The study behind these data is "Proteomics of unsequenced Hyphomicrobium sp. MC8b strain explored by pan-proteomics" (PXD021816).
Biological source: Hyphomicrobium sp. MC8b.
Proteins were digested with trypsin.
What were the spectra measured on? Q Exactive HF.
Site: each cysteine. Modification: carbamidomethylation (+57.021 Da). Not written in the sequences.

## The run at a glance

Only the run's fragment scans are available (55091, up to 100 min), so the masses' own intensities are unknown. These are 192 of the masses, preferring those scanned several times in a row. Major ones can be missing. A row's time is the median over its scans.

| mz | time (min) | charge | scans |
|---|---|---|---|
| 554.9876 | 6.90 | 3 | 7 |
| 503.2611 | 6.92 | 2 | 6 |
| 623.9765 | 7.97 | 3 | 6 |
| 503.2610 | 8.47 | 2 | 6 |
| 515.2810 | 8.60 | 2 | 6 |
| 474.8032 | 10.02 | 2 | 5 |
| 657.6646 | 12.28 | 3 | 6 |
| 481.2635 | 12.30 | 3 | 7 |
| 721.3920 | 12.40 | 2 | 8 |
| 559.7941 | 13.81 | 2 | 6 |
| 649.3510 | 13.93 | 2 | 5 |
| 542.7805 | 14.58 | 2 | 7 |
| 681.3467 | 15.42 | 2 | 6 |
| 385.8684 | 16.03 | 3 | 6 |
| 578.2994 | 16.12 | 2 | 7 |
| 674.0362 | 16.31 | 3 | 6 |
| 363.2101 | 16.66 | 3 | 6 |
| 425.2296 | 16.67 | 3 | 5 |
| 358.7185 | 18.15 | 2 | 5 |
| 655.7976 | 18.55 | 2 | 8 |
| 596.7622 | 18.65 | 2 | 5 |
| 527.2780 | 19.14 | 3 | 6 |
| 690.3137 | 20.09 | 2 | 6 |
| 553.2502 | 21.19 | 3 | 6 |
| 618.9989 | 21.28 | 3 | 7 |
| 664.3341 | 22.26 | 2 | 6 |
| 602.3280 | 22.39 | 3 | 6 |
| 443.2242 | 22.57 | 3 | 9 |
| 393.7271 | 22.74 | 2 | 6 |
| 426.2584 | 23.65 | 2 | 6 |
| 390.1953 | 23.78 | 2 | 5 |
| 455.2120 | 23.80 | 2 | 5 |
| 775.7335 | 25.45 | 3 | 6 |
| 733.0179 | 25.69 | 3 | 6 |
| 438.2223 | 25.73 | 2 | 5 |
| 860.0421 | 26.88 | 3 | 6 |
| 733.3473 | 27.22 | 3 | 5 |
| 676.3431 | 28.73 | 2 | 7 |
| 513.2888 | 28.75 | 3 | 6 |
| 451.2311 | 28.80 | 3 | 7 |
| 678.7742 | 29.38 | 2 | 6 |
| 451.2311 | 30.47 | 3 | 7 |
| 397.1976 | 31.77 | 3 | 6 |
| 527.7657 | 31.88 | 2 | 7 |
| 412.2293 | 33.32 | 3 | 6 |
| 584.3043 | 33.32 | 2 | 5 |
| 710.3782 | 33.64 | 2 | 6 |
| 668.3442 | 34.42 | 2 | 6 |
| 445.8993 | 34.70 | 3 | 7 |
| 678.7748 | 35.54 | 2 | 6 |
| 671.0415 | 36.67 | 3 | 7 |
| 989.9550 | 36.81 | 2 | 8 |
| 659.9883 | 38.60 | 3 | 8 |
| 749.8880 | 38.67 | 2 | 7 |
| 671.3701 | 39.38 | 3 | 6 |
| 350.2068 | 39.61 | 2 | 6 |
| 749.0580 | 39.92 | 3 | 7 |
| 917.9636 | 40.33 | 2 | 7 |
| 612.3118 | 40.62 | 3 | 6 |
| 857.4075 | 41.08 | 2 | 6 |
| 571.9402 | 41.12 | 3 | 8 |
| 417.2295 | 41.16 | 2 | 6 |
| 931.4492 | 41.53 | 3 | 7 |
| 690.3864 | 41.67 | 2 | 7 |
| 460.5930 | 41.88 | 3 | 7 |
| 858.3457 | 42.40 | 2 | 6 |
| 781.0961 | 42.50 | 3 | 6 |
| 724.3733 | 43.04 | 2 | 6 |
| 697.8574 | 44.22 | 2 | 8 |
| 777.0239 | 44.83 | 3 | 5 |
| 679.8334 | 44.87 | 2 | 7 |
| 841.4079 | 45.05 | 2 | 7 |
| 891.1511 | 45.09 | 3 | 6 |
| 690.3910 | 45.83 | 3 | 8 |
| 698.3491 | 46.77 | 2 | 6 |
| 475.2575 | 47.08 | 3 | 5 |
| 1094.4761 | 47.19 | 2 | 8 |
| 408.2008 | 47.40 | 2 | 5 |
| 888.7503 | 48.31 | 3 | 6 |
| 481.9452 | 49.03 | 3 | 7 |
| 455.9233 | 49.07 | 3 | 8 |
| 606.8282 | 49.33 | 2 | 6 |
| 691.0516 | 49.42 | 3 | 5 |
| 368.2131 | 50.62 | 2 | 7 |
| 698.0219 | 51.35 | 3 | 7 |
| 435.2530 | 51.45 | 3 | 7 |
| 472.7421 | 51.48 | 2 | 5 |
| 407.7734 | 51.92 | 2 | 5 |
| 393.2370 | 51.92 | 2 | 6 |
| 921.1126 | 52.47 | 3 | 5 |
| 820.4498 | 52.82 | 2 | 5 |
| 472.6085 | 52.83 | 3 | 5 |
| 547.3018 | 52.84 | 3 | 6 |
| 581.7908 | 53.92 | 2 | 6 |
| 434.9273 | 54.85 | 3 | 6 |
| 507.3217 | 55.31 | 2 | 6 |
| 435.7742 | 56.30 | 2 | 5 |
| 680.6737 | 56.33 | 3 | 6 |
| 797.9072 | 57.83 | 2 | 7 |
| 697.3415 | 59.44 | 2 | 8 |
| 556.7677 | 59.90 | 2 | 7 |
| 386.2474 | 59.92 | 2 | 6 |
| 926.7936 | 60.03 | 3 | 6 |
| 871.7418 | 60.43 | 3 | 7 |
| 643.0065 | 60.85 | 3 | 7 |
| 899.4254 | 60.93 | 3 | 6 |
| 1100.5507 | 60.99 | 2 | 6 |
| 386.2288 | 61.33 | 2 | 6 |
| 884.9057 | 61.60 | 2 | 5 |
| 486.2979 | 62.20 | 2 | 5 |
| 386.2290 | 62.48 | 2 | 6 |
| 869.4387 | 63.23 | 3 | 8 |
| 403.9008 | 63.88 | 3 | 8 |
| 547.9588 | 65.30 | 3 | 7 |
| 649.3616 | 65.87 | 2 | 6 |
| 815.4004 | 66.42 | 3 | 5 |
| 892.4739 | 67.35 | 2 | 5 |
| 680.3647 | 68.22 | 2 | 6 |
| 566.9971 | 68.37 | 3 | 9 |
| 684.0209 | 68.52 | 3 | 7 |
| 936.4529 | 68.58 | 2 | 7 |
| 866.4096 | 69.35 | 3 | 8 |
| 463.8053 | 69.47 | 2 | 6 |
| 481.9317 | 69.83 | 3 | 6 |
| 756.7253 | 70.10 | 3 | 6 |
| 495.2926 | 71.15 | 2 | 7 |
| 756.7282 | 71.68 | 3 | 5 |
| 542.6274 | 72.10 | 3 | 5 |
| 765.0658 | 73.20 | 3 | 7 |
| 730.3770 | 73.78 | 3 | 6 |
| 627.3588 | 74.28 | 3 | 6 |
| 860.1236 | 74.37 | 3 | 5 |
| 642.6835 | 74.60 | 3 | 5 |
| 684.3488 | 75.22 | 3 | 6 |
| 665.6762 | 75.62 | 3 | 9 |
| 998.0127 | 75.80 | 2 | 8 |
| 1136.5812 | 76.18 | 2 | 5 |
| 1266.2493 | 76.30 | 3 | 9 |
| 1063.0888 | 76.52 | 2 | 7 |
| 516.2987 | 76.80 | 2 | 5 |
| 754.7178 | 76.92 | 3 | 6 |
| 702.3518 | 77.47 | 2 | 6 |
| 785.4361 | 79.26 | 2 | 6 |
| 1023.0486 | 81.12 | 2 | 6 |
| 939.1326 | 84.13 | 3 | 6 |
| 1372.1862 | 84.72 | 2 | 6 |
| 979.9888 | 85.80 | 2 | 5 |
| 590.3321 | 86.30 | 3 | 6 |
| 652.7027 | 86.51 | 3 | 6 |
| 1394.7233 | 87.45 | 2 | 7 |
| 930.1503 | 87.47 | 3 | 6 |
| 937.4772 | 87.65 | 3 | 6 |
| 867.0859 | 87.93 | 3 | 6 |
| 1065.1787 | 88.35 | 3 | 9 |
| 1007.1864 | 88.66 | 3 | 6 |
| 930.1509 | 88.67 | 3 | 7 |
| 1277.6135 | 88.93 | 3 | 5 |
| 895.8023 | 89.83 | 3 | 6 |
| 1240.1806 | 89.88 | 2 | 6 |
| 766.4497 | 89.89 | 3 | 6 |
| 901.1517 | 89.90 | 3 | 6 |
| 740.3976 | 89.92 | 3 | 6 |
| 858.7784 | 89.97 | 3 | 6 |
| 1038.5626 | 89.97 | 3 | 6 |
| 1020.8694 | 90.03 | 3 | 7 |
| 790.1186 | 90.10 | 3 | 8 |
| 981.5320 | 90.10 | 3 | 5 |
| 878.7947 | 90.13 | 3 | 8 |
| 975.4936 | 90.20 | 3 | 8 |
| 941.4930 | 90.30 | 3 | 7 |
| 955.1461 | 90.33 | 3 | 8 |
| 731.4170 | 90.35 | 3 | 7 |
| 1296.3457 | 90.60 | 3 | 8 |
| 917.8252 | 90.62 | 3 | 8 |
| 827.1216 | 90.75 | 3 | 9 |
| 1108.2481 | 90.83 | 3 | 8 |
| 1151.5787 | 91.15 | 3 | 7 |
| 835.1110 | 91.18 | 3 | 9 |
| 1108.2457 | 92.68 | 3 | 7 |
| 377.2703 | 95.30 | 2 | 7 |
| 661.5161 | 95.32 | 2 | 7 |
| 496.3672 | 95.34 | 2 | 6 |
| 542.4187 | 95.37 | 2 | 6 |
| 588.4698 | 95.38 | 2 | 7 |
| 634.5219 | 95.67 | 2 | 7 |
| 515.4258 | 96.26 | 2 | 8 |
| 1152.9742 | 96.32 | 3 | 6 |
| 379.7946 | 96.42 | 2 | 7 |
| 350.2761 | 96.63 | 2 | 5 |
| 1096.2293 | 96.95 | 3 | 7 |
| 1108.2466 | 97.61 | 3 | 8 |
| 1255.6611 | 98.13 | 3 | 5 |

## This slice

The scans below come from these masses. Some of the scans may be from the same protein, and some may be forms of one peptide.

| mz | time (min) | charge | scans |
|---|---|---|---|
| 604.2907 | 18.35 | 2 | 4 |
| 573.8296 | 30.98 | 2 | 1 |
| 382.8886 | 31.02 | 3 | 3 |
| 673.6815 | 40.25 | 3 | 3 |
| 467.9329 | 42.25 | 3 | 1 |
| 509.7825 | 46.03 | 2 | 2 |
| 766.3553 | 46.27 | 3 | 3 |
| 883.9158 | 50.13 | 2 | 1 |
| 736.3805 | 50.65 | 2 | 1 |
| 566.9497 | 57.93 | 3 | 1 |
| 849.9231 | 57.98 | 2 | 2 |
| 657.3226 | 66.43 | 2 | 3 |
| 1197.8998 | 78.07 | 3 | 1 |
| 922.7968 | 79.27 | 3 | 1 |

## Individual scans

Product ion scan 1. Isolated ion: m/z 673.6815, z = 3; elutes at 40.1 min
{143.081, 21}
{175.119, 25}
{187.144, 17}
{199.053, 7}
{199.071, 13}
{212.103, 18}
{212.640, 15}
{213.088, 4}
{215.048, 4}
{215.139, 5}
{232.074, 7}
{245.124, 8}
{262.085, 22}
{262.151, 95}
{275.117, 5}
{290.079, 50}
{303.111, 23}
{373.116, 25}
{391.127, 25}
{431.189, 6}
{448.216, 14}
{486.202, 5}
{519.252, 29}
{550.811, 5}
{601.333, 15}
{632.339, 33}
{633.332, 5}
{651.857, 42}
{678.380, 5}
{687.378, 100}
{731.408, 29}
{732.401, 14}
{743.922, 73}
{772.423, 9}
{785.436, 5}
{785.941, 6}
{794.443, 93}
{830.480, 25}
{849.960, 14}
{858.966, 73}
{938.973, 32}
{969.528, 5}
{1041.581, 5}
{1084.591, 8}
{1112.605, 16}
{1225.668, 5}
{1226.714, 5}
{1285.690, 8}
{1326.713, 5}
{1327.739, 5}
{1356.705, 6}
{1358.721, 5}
Interpretation: AACETLATTNRVVIAGESR
Confidence: very strong
From: Methionine adenosyltransferase (SAMN04488557_3453, A0A1I7NTQ4, Hyphomicrobium facile)
Labelled peaks:
mz,ion
175.119,y1
262.151,y2
448.216,y4
519.252,y5
632.339,y6
731.408,y7
830.480,y8
550.811,y10++
601.333,y11++
651.857,y12++
687.378,y13++
743.922,y14++
794.443,y15++
858.966,y16++
938.973,y17++
143.081,b2
303.111,b3
245.124,y2-NH3
431.189,y4-NH3
1285.690,y12-NH3
1356.705,y13-NH3
678.380,y13-H2O++
785.436,y15-H2O++
785.941,y15-NH3++
849.960,y16-H2O++
275.117,a3
187.144,internal TL-CO
215.139,internal TL
232.074,internal AC
262.085,internal CE-CO
290.079,internal CE
373.116,internal CET-H2O
391.127,internal CET

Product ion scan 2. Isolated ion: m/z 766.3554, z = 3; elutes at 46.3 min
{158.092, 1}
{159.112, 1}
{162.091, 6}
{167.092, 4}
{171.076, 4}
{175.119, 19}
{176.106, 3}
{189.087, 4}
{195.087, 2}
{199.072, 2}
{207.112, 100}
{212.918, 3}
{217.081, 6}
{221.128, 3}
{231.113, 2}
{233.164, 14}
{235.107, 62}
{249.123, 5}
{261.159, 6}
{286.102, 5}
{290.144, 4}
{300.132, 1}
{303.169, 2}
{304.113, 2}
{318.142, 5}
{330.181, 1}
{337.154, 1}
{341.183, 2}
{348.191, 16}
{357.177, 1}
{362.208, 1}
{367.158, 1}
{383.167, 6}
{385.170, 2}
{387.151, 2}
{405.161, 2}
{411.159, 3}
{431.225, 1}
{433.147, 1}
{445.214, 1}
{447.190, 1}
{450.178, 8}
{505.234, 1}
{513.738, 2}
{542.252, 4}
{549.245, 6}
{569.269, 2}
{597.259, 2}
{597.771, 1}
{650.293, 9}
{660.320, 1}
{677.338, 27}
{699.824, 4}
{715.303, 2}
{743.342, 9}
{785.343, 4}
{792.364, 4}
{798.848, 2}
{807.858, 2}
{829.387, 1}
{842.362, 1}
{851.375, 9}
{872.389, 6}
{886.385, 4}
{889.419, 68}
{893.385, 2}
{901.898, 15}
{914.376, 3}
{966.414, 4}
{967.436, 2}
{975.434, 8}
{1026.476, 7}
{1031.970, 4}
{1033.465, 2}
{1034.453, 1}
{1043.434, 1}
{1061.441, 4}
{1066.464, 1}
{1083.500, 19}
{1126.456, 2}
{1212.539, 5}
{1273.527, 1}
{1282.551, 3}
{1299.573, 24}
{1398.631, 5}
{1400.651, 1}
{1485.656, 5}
Interpretation: SFLFTSESVSEGHPDKVCDR
Confidence: very strong
From: Methionine adenosyltransferase (SAMN04488557_3453, A0A1I7NTQ4, Hyphomicrobium facile)
Labelled peaks:
mz,ion
175.119,y1
290.144,y2
450.178,y3
549.245,y4
677.338,y5
792.364,y6
889.419,y7
445.214,y7++
1026.476,y8
513.738,y8++
1083.500,y9
542.252,y9++
1212.539,y10
1299.573,y11
650.293,y11++
1398.631,y12
699.824,y12++
1485.656,y13
743.342,y13++
807.858,y14++
851.375,y15++
901.898,y16++
975.434,y17++
1031.970,y18++
235.107,b2
348.191,b3
158.092,y1-NH3
433.147,y3-NH3
217.081,y3-NH3++
660.320,y5-NH3
872.389,y7-NH3
505.234,y8-NH3++
1066.464,y9-NH3
597.771,y10-H2O++
1282.551,y11-NH3
798.848,y14-H2O++
842.362,y15-H2O++
893.385,y16-NH3++
330.181,b3-H2O
207.112,a2
167.092,internal GH-CO
171.076,internal TS-H2O
189.087,internal TS
195.087,internal GH
221.128,internal FT-CO
231.113,internal FT-H2O
233.164,internal FL-CO
249.123,internal FT
261.159,internal FL
286.102,internal SES-H2O
304.113,internal SES
341.183,internal PDK
362.208,internal LFT
405.161,internal TSES
411.159,internal SEGH
715.303,internal PDKVCD

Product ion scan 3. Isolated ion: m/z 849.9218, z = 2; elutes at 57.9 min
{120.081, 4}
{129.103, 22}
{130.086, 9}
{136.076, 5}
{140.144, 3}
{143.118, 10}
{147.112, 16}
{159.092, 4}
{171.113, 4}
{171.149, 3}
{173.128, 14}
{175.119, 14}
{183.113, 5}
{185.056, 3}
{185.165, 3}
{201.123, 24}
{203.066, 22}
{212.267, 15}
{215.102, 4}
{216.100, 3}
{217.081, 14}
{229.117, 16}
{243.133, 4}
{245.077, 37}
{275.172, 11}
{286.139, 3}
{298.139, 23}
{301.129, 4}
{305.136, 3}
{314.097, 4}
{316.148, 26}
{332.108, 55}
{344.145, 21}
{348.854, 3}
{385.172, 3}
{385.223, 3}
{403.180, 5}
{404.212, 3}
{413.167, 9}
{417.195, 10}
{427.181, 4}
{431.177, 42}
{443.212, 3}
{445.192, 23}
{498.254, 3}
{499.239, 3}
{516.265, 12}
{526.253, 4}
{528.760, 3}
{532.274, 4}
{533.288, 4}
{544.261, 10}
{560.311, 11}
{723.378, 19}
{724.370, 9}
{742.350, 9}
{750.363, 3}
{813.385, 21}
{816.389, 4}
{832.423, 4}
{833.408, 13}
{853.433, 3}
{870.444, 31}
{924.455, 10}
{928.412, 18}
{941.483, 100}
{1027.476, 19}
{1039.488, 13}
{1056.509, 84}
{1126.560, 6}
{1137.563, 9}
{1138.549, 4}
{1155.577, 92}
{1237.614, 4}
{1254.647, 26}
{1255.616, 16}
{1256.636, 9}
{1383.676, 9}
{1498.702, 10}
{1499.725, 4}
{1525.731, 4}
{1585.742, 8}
Interpretation: ISDEVVDAFYREGAK
Confidence: very strong
From: Methionine adenosyltransferase (SAMN04488557_3453, A0A1I7NTQ4, Hyphomicrobium facile)
Labelled peaks:
mz,ion
147.112,y1
275.172,y3
404.212,y4
560.311,y5
723.378,y6
870.444,y7
941.483,y8
1056.509,y9
528.760,y9++
1155.577,y10
1254.647,y11
1383.676,y12
1498.702,y13
1585.742,y14
201.123,b2
316.148,b3
445.192,b4
544.261,b5
129.103,y1-H2O
130.086,y1-NH3
924.455,y8-NH3
1039.488,y9-NH3
1137.563,y10-H2O
1138.549,y10-NH3
1237.614,y11-NH3
183.113,b2-H2O
298.139,b3-H2O
427.181,b4-H2O
526.253,b5-H2O
173.128,a2
417.195,a4
516.265,a5
185.056,internal SD-H2O
203.066,internal SD
215.102,internal VD
217.081,internal DE-CO
229.117,internal EV
245.077,internal DE
286.139,internal VDA
314.097,internal SDE-H2O
332.108,internal SDE
344.145,internal DEV
431.177,internal SDEV
443.212,internal DEVV
120.081,immonium F
136.076,immonium Y

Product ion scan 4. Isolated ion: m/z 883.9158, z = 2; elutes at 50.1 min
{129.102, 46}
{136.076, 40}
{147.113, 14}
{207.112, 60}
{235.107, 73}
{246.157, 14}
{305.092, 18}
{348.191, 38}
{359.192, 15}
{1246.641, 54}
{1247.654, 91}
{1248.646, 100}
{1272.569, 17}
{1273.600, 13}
Relative to scan 2, this peptide measures about 530.23 Da lighter. The peaks in common include scan 2's b2 and b3. Moved by the same mass: scan 2's y5 to 147.113 (y1 here), y7 to 359.192 (y3 here).
Interpretation: SFLFTSESVSEGHPDK
Confidence: strong
From: Methionine adenosyltransferase (SAMN04488557_3453, A0A1I7NTQ4, Hyphomicrobium facile)
Labelled peaks:
mz,ion
147.113,y1
359.192,y3
1272.569,y12
235.107,b2
348.191,b3
129.102,y1-H2O
207.112,a2

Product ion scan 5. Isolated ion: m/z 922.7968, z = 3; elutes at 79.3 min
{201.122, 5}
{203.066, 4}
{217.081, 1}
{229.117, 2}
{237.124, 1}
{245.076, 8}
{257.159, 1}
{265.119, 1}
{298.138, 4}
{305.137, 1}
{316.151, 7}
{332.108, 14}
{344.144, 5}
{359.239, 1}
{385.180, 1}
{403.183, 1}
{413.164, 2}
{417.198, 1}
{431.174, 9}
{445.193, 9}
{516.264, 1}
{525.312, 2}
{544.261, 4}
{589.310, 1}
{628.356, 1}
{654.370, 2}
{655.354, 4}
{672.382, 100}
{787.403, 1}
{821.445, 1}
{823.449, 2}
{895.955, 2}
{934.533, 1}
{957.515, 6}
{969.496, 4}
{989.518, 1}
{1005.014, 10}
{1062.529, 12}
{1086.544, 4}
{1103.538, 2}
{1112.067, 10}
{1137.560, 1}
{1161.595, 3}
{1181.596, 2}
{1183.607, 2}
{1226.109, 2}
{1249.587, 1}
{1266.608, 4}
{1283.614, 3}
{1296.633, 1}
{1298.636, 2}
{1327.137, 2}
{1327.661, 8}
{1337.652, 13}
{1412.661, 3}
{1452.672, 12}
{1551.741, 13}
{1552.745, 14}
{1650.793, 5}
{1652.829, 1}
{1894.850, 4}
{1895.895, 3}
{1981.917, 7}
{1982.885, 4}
Interpretation: none found

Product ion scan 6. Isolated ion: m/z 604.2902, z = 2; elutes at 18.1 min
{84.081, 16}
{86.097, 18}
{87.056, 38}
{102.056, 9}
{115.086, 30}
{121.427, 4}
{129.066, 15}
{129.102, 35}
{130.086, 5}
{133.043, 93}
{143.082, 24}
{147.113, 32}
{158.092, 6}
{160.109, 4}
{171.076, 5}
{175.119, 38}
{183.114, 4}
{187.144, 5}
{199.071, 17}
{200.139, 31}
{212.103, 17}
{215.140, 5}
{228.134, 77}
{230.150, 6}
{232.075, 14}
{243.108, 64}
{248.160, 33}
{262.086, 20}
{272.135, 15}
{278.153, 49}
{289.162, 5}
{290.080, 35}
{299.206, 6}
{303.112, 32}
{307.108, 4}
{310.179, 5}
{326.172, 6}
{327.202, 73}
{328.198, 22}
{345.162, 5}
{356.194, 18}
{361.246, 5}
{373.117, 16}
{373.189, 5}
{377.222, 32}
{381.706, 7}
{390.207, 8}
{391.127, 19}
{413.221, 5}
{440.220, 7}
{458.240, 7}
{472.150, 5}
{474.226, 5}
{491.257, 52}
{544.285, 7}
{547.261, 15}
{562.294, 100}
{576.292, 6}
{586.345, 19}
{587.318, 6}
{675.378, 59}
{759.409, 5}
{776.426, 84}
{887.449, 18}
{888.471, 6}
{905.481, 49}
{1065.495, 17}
Against scan 1, the neutral mass is about 811.46 Da lighter. Shared peaks include that scan's b2, b3 and y1.
Interpretation: AACETLATTNR
Confidence: very strong
From: Methionine adenosyltransferase (SAMN04488557_3453, A0A1I7NTQ4, Hyphomicrobium facile)
Labelled peaks:
mz,ion
175.119,y1
289.162,y2
390.207,y3
491.257,y4
562.294,y5
675.378,y6
776.426,y7
1065.495,y9
143.082,b2
303.112,b3
158.092,y1-NH3
272.135,y2-NH3
474.226,y4-NH3
544.285,y5-H2O
115.086,a2
373.117,internal CET-H2O
391.127,internal CET
86.097,immonium L/I
87.056,immonium N
102.056,immonium E
133.043,immonium C(cam)

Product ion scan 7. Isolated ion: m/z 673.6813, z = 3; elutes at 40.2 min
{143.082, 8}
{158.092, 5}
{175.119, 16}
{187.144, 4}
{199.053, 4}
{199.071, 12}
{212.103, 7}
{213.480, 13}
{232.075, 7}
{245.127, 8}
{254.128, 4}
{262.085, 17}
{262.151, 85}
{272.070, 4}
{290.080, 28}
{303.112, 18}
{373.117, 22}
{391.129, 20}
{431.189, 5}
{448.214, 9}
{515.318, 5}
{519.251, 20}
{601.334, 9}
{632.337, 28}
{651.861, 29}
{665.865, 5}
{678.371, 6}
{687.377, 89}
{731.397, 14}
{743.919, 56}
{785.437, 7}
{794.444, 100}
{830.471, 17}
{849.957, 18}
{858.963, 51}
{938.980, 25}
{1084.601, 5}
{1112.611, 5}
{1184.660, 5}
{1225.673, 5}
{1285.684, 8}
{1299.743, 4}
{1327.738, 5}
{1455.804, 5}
Same precursor as scan 1 and at about the same time. Shared peaks include scan 1's y8, y11++, y12++, y13++, y14++, y15++, y16++ and y17++.
Interpretation: AACETLATTNRVVIAGESR
Confidence: very strong
From: Methionine adenosyltransferase (SAMN04488557_3453, A0A1I7NTQ4, Hyphomicrobium facile)
Labelled peaks:
mz,ion
175.119,y1
262.151,y2
448.214,y4
519.251,y5
632.337,y6
731.397,y7
830.471,y8
601.334,y11++
651.861,y12++
687.377,y13++
743.919,y14++
794.444,y15++
858.963,y16++
938.980,y17++
143.082,b2
303.112,b3
158.092,y1-NH3
245.127,y2-NH3
431.189,y4-NH3
1285.684,y12-NH3
678.371,y13-H2O++
785.437,y15-H2O++
849.957,y16-H2O++
232.075,internal AC
262.085,internal CE-CO
272.070,internal CE-H2O
290.080,internal CE
373.117,internal CET-H2O
391.129,internal CET

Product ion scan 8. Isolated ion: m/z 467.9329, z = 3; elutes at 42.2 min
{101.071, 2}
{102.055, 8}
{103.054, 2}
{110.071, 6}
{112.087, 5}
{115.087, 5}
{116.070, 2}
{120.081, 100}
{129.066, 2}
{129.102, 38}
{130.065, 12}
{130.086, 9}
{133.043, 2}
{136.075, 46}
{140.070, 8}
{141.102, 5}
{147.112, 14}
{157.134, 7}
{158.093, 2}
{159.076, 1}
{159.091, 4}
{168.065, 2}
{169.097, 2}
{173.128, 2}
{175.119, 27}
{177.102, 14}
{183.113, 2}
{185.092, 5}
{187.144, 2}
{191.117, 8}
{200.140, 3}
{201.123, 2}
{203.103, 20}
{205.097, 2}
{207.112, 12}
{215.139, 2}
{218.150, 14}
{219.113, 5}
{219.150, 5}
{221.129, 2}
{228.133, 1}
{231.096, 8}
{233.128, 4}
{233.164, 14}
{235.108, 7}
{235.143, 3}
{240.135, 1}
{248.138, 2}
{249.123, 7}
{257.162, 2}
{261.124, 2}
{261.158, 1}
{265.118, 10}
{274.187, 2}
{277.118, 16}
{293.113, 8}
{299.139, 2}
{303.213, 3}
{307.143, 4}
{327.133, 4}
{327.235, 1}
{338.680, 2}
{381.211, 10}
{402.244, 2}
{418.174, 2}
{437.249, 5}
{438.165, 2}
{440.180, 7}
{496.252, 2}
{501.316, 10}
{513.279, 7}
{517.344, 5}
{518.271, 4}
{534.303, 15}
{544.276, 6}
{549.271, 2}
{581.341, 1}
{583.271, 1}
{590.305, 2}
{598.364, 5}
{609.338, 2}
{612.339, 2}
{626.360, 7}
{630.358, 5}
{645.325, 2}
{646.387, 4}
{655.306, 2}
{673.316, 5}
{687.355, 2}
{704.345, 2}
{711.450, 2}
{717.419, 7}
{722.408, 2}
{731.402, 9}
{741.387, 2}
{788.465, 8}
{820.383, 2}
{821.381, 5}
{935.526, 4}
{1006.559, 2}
Interpretation: QVREIIEPYVR
Confidence: strong
From: a variant or close relative of Methionine adenosyltransferase (SAMN04488557_3453, A0A1I7NTQ4, Hyphomicrobium facile)
Labelled peaks:
mz,ion
175.119,y1
274.187,y2
437.249,y3
534.303,y4
228.133,b2
513.279,b4
626.360,b5
158.093,y1-NH3
257.162,y2-NH3
496.252,b4-NH3
248.138,b4-H2O++
609.338,b5-NH3
101.071,a1
200.140,a2
598.364,a5
102.055,immonium E
112.087,immonium R-NH3
136.075,immonium Y

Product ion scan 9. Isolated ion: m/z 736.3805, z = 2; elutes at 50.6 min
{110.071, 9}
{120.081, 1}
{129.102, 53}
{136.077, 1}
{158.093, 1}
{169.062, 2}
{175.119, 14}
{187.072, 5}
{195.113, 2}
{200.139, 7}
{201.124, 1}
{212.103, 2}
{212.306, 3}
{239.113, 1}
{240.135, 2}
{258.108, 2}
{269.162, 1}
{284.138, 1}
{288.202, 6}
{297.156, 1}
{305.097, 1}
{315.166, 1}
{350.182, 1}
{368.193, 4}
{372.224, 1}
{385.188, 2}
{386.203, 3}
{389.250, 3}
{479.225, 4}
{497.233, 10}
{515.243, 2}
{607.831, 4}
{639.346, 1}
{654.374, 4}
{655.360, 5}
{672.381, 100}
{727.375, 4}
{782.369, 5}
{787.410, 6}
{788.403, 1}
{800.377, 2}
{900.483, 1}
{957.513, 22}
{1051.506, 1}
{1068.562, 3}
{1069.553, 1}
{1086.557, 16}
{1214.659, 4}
Interpretation: unidentified

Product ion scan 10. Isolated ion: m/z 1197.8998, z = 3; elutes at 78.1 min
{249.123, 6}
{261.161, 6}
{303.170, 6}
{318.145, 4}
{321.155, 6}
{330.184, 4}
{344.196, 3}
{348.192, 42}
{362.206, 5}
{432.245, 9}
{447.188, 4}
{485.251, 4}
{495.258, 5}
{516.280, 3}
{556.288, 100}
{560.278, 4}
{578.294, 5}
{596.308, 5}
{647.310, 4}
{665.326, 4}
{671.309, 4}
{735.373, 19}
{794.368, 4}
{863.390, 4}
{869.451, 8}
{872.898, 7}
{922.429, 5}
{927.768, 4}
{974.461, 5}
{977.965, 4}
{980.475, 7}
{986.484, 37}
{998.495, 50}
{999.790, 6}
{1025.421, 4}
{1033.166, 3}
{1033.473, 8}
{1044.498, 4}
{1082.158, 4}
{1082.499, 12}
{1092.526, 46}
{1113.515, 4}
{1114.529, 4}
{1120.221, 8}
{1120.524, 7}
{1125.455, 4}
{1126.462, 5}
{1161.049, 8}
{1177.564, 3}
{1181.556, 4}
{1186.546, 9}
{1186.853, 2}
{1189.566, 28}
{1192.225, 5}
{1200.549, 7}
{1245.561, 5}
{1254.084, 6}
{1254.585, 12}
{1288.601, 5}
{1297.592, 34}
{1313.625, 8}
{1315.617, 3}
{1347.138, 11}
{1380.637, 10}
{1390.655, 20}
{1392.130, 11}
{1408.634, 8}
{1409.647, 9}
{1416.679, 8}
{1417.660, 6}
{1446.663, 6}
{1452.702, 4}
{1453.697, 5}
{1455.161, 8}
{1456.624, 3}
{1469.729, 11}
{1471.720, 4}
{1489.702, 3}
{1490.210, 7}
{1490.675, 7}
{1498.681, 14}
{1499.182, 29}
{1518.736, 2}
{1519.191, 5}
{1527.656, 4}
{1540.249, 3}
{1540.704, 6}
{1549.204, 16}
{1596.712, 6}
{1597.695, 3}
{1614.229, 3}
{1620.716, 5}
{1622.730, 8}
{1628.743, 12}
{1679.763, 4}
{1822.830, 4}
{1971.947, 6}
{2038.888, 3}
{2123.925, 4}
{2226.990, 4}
Against scan 2, this peptide measures about 1294.63 Da heavier. Shared peaks include scan 2's b3. Shifted by that mass, divided by the ion's charge: scan 2's y1 to 1469.729 (y12 here), y5 to 1971.947 (y16 here), y7++ to 1092.526 (y18++ here), y8++ to 1161.049 (y19++ here), y9++ to 1189.566 (y20++ here).
Interpretation: SFLFTSESVSEGHPDKVCDRISDEVVDAFYR
Confidence: very strong
From: Methionine adenosyltransferase (SAMN04488557_3453, A0A1I7NTQ4, Hyphomicrobium facile)
Labelled peaks:
mz,ion
485.251,y3
556.288,y4
671.309,y5
869.451,y7
1113.515,y9
1200.549,y10
1313.625,y11
1469.729,y12
735.373,y12++
872.898,y14++
922.429,y15++
1971.947,y16
986.484,y16++
1092.526,y18++
1161.049,y19++
1189.566,y20++
1254.084,y21++
1347.138,y23++
1390.655,y24++
1455.161,y25++
1498.681,y26++
1549.204,y27++
1622.730,y28++
1082.158,y28+++
348.192,b3
495.258,b4
596.308,b5
998.495,b9
1408.634,b13
1620.716,b15
1297.592,b23++
321.155,y2-NH3
1452.702,y12-NH3
977.965,y16-NH3++
1245.561,y21-NH3++
1446.663,y25-NH3++
1489.702,y26-H2O++
1540.704,y27-NH3++
1614.229,y28-NH3++
330.184,b3-H2O
578.294,b5-H2O
665.326,b6-H2O
794.368,b7-H2O
980.475,b9-H2O
1288.601,b23-H2O++
1380.637,a13
1192.225,parent-NH3+++
249.123,internal FT
261.161,internal FL
344.196,internal LFT-H2O
362.206,internal LFT
1082.499,y28+++ 13C
1254.585,y21++ 13C
1409.647,b13 13C
1453.697,y12-NH3 13C
1490.210,y26-H2O++ 13C
1499.182,y26++ 13C

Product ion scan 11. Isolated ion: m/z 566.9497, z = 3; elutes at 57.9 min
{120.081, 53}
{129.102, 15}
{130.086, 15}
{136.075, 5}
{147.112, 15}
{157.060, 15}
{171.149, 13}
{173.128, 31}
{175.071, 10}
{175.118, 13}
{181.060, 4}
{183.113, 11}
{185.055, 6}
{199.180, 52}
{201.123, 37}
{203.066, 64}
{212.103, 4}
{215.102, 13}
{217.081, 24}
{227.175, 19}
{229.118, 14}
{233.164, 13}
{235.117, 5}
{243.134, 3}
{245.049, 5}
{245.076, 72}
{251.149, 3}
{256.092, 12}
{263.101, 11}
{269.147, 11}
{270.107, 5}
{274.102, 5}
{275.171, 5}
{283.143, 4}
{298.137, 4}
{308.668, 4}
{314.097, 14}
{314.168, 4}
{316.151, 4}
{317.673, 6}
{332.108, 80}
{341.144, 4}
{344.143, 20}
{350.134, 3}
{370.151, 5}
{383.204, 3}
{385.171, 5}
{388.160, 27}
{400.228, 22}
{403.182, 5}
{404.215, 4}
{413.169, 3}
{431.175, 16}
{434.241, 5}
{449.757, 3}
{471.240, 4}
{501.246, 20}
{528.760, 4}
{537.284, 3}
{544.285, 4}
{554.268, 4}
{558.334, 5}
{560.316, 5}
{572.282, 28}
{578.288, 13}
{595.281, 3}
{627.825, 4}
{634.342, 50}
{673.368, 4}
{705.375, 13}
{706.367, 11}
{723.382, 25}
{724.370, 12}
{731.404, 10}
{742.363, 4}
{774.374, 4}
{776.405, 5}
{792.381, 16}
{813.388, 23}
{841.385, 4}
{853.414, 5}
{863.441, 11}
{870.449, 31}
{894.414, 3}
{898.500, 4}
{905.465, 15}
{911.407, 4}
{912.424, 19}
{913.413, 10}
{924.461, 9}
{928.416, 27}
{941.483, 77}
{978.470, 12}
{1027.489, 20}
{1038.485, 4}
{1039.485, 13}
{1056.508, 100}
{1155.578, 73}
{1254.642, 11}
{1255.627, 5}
Same neutral mass as scan 3, in a different charge state and at about the same time. The peaks in common include scan 3's y5, y6, y7, y8, y9, y9++, y10 and y11.
Interpretation: ISDEVVDAFYREGAK
Confidence: very strong
From: Methionine adenosyltransferase (SAMN04488557_3453, A0A1I7NTQ4, Hyphomicrobium facile)
Labelled peaks:
mz,ion
147.112,y1
275.171,y3
404.215,y4
560.316,y5
723.382,y6
870.449,y7
941.483,y8
471.240,y8++
1056.508,y9
528.760,y9++
1155.578,y10
578.288,y10++
1254.642,y11
627.825,y11++
201.123,b2
316.151,b3
129.102,y1-H2O
130.086,y1-NH3
705.375,y6-H2O
853.414,y7-NH3
924.461,y8-NH3
1038.485,y9-H2O
1039.485,y9-NH3
183.113,b2-H2O
298.137,b3-H2O
173.128,a2
314.097,internal SDE-H2O
314.168,internal VVD
332.108,internal SDE
344.143,internal DEV
431.175,internal SDEV
120.081,immonium F
136.075,immonium Y

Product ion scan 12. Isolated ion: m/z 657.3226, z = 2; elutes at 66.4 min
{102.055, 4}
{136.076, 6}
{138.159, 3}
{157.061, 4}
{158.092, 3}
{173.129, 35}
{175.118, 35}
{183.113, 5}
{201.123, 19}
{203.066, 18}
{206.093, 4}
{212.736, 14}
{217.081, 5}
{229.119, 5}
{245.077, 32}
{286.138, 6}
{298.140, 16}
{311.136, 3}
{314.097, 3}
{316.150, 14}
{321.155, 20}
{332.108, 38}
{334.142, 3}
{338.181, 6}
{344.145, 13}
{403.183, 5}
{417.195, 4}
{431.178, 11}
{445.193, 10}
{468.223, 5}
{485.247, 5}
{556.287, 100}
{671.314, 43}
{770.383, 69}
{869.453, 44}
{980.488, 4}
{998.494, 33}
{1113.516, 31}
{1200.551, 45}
Against scan 11, this peptide measures about 385.20 Da lighter. Shared peaks include scan 11's b2 and b3. Shifted by that mass: scan 11's y5 to 175.118 (y1 here), y6 to 338.181 (y2 here), y7 to 485.247 (y3 here), y8 to 556.287 (y4 here), y9 to 671.314 (y5 here).
Interpretation: ISDEVVDAFYR
Confidence: very strong
From: Methionine adenosyltransferase (SAMN04488557_3453, A0A1I7NTQ4, Hyphomicrobium facile)
Labelled peaks:
mz,ion
175.118,y1
338.181,y2
485.247,y3
556.287,y4
671.314,y5
770.383,y6
869.453,y7
998.494,y8
1113.516,y9
1200.551,y10
201.123,b2
316.150,b3
445.193,b4
158.092,y1-NH3
321.155,y2-NH3
468.223,y3-NH3
980.488,y8-H2O
183.113,b2-H2O
298.140,b3-H2O
173.129,a2
417.195,a4
203.066,internal SD
217.081,internal DE-CO
229.119,internal EV
245.077,internal DE
286.138,internal VDA
314.097,internal SDE-H2O
332.108,internal SDE
334.142,internal DAF
344.145,internal DEV
431.178,internal SDEV
102.055,immonium E
136.076,immonium Y

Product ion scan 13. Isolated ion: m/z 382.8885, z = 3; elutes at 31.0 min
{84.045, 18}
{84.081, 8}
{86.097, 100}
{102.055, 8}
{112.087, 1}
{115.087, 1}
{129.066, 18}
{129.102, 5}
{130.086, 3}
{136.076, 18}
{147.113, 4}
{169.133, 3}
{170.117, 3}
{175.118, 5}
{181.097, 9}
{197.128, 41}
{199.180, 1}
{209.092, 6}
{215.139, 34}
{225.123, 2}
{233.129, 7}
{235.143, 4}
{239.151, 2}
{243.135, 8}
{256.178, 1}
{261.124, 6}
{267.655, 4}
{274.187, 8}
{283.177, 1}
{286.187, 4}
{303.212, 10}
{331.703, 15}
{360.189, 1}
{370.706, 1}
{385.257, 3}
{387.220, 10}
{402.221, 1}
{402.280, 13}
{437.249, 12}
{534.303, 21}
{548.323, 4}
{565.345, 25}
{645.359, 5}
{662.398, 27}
Interpretation: EIIEPYVRK
Confidence: very strong
From: a variant or close relative of Methionine adenosyltransferase (SAMN04488557_3453, A0A1I7NTQ4, Hyphomicrobium facile)
Labelled peaks:
mz,ion
147.113,y1
303.212,y2
402.280,y3
565.345,y4
283.177,y4++
662.398,y5
331.703,y5++
243.135,b2
129.102,y1-H2O
130.086,y1-NH3
286.187,y2-NH3
385.257,y3-NH3
548.323,y4-NH3
387.220,y6-H2O++
225.123,b2-H2O
102.055,a1
215.139,a2
233.129,internal PY-CO
256.178,internal VR
261.124,internal PY
360.189,internal PYV
84.045,immonium E-H2O
84.081,immonium K-NH3
86.097,immonium L/I
112.087,immonium R-NH3
136.076,immonium Y

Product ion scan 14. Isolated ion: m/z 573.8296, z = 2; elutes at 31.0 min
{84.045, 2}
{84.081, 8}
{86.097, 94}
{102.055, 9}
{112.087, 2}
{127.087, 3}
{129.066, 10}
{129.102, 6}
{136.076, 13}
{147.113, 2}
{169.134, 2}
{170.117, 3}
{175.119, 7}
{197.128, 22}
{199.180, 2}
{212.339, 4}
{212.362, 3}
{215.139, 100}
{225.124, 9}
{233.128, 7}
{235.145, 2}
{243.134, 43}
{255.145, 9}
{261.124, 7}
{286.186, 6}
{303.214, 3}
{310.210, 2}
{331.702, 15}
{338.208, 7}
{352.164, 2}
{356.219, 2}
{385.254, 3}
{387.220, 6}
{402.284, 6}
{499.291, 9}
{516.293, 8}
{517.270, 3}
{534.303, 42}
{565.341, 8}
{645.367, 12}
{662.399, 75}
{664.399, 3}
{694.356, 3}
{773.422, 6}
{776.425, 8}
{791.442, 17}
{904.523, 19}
Same neutral mass as scan 13, at another charge and at about the same time. Recurring here: that scan's b2, y1, y2, y3, y4, y5 and y5++.
Interpretation: EIIEPYVRK
Confidence: very strong
From: a variant or close relative of Methionine adenosyltransferase (SAMN04488557_3453, A0A1I7NTQ4, Hyphomicrobium facile)
Labelled peaks:
mz,ion
147.113,y1
303.214,y2
402.284,y3
565.341,y4
662.399,y5
331.702,y5++
791.442,y6
904.523,y7
243.134,b2
356.219,b3
129.102,y1-H2O
286.186,y2-NH3
385.254,y3-NH3
645.367,y5-NH3
773.422,y6-H2O
387.220,y6-H2O++
225.124,b2-H2O
338.208,b3-H2O
102.055,a1
215.139,a2
233.128,internal PY-CO
261.124,internal PY
516.293,internal PYVR
84.045,immonium E-H2O
84.081,immonium K-NH3
86.097,immonium L/I
112.087,immonium R-NH3
136.076,immonium Y

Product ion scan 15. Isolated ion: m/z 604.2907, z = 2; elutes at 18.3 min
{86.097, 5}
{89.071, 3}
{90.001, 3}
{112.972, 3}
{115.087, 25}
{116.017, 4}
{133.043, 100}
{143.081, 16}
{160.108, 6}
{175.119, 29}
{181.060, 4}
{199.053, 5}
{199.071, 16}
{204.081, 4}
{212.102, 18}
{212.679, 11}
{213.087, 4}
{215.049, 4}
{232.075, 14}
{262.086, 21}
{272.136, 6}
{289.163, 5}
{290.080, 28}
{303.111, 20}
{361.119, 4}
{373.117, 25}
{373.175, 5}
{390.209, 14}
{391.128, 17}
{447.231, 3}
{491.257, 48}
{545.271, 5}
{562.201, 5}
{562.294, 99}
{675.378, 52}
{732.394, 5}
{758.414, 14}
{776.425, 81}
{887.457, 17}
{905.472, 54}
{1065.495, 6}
Same precursor as scan 6 and at about the same time. The peaks in common include scan 6's y1, y2, y3, y4, y5, y6, y7 and y9.
Interpretation: AACETLATTNR
Confidence: very strong
From: Methionine adenosyltransferase (SAMN04488557_3453, A0A1I7NTQ4, Hyphomicrobium facile)
Labelled peaks:
mz,ion
175.119,y1
289.163,y2
390.209,y3
491.257,y4
562.294,y5
675.378,y6
776.425,y7
905.472,y8
1065.495,y9
143.081,b2
303.111,b3
272.136,y2-NH3
545.271,y5-NH3
758.414,y7-H2O
887.457,y8-H2O
115.087,a2
204.081,internal AC-CO
232.075,internal AC
262.086,internal CE-CO
290.080,internal CE
361.119,internal ACE
373.117,internal CET-H2O
391.128,internal CET
86.097,immonium L/I
133.043,immonium C(cam)

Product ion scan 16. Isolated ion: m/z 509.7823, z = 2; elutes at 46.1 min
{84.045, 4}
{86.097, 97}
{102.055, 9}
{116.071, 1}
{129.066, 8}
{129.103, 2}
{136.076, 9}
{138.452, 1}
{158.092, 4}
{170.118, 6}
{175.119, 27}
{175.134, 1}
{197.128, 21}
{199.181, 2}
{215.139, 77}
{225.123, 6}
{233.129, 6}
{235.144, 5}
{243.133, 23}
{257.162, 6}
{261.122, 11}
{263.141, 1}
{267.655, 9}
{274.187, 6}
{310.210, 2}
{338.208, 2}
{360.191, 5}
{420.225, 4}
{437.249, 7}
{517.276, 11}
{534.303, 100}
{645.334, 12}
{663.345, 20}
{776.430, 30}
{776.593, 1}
Against scan 13, the neutral mass is about 128.09 Da lighter. The peaks in common include that scan's b2. Moved by the same mass, divided by the ion's charge: scan 13's y2 to 175.119 (y1 here), y3 to 274.187 (y2 here), y4 to 437.249 (y3 here), y5 to 534.303 (y4 here), y5++ to 267.655 (y4++ here).
Interpretation: EIIEPYVR
Confidence: very strong
From: a variant or close relative of Methionine adenosyltransferase (SAMN04488557_3453, A0A1I7NTQ4, Hyphomicrobium facile)
Labelled peaks:
mz,ion
175.119,y1
274.187,y2
437.249,y3
534.303,y4
267.655,y4++
663.345,y5
776.430,y6
243.133,b2
158.092,y1-NH3
257.162,y2-NH3
420.225,y3-NH3
517.276,y4-NH3
645.334,y5-H2O
225.123,b2-H2O
338.208,b3-H2O
102.055,a1
215.139,a2
233.129,internal PY-CO
235.144,internal YV-CO
261.122,internal PY
263.141,internal YV
360.191,internal PYV
84.045,immonium E-H2O
86.097,immonium L/I
136.076,immonium Y

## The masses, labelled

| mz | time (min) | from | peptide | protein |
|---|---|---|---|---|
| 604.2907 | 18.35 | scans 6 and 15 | AACETLATTNR | Methionine adenosyltransferase (A0A1I7NTQ4) |
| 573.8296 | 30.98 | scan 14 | EIIEPYVRK | a variant or close relative of Methionine adenosyltransferase (A0A1I7NTQ4) |
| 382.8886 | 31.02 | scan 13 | EIIEPYVRK | a variant or close relative of Methionine adenosyltransferase (A0A1I7NTQ4) |
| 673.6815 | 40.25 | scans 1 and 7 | AACETLATTNRVVIAGESR | Methionine adenosyltransferase (A0A1I7NTQ4) |
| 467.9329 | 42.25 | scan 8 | QVREIIEPYVR | a variant or close relative of Methionine adenosyltransferase (A0A1I7NTQ4) |
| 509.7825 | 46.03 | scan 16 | EIIEPYVR | a variant or close relative of Methionine adenosyltransferase (A0A1I7NTQ4) |
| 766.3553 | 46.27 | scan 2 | SFLFTSESVSEGHPDKVCDR | Methionine adenosyltransferase (A0A1I7NTQ4) |
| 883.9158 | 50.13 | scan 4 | SFLFTSESVSEGHPDK | Methionine adenosyltransferase (A0A1I7NTQ4) |
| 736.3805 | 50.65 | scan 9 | unknown | - |
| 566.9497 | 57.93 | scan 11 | ISDEVVDAFYREGAK | Methionine adenosyltransferase (A0A1I7NTQ4) |
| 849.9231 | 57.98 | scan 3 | ISDEVVDAFYREGAK | Methionine adenosyltransferase (A0A1I7NTQ4) |
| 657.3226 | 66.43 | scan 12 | ISDEVVDAFYR | Methionine adenosyltransferase (A0A1I7NTQ4) |
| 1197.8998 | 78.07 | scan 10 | SFLFTSESVSEGHPDKVCDRISDEVVDAFYR | Methionine adenosyltransferase (A0A1I7NTQ4) |
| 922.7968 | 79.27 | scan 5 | unknown | - |

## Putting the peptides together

- Scans 1, 2, 3, 4, 6, 7, 8, 10, 11, 12, 13, 14, 15 and 16: 10 peptides of Methionine adenosyltransferase (SAMN04488557_3453, A0A1I7NTQ4, Hyphomicrobium facile) or of its close relatives.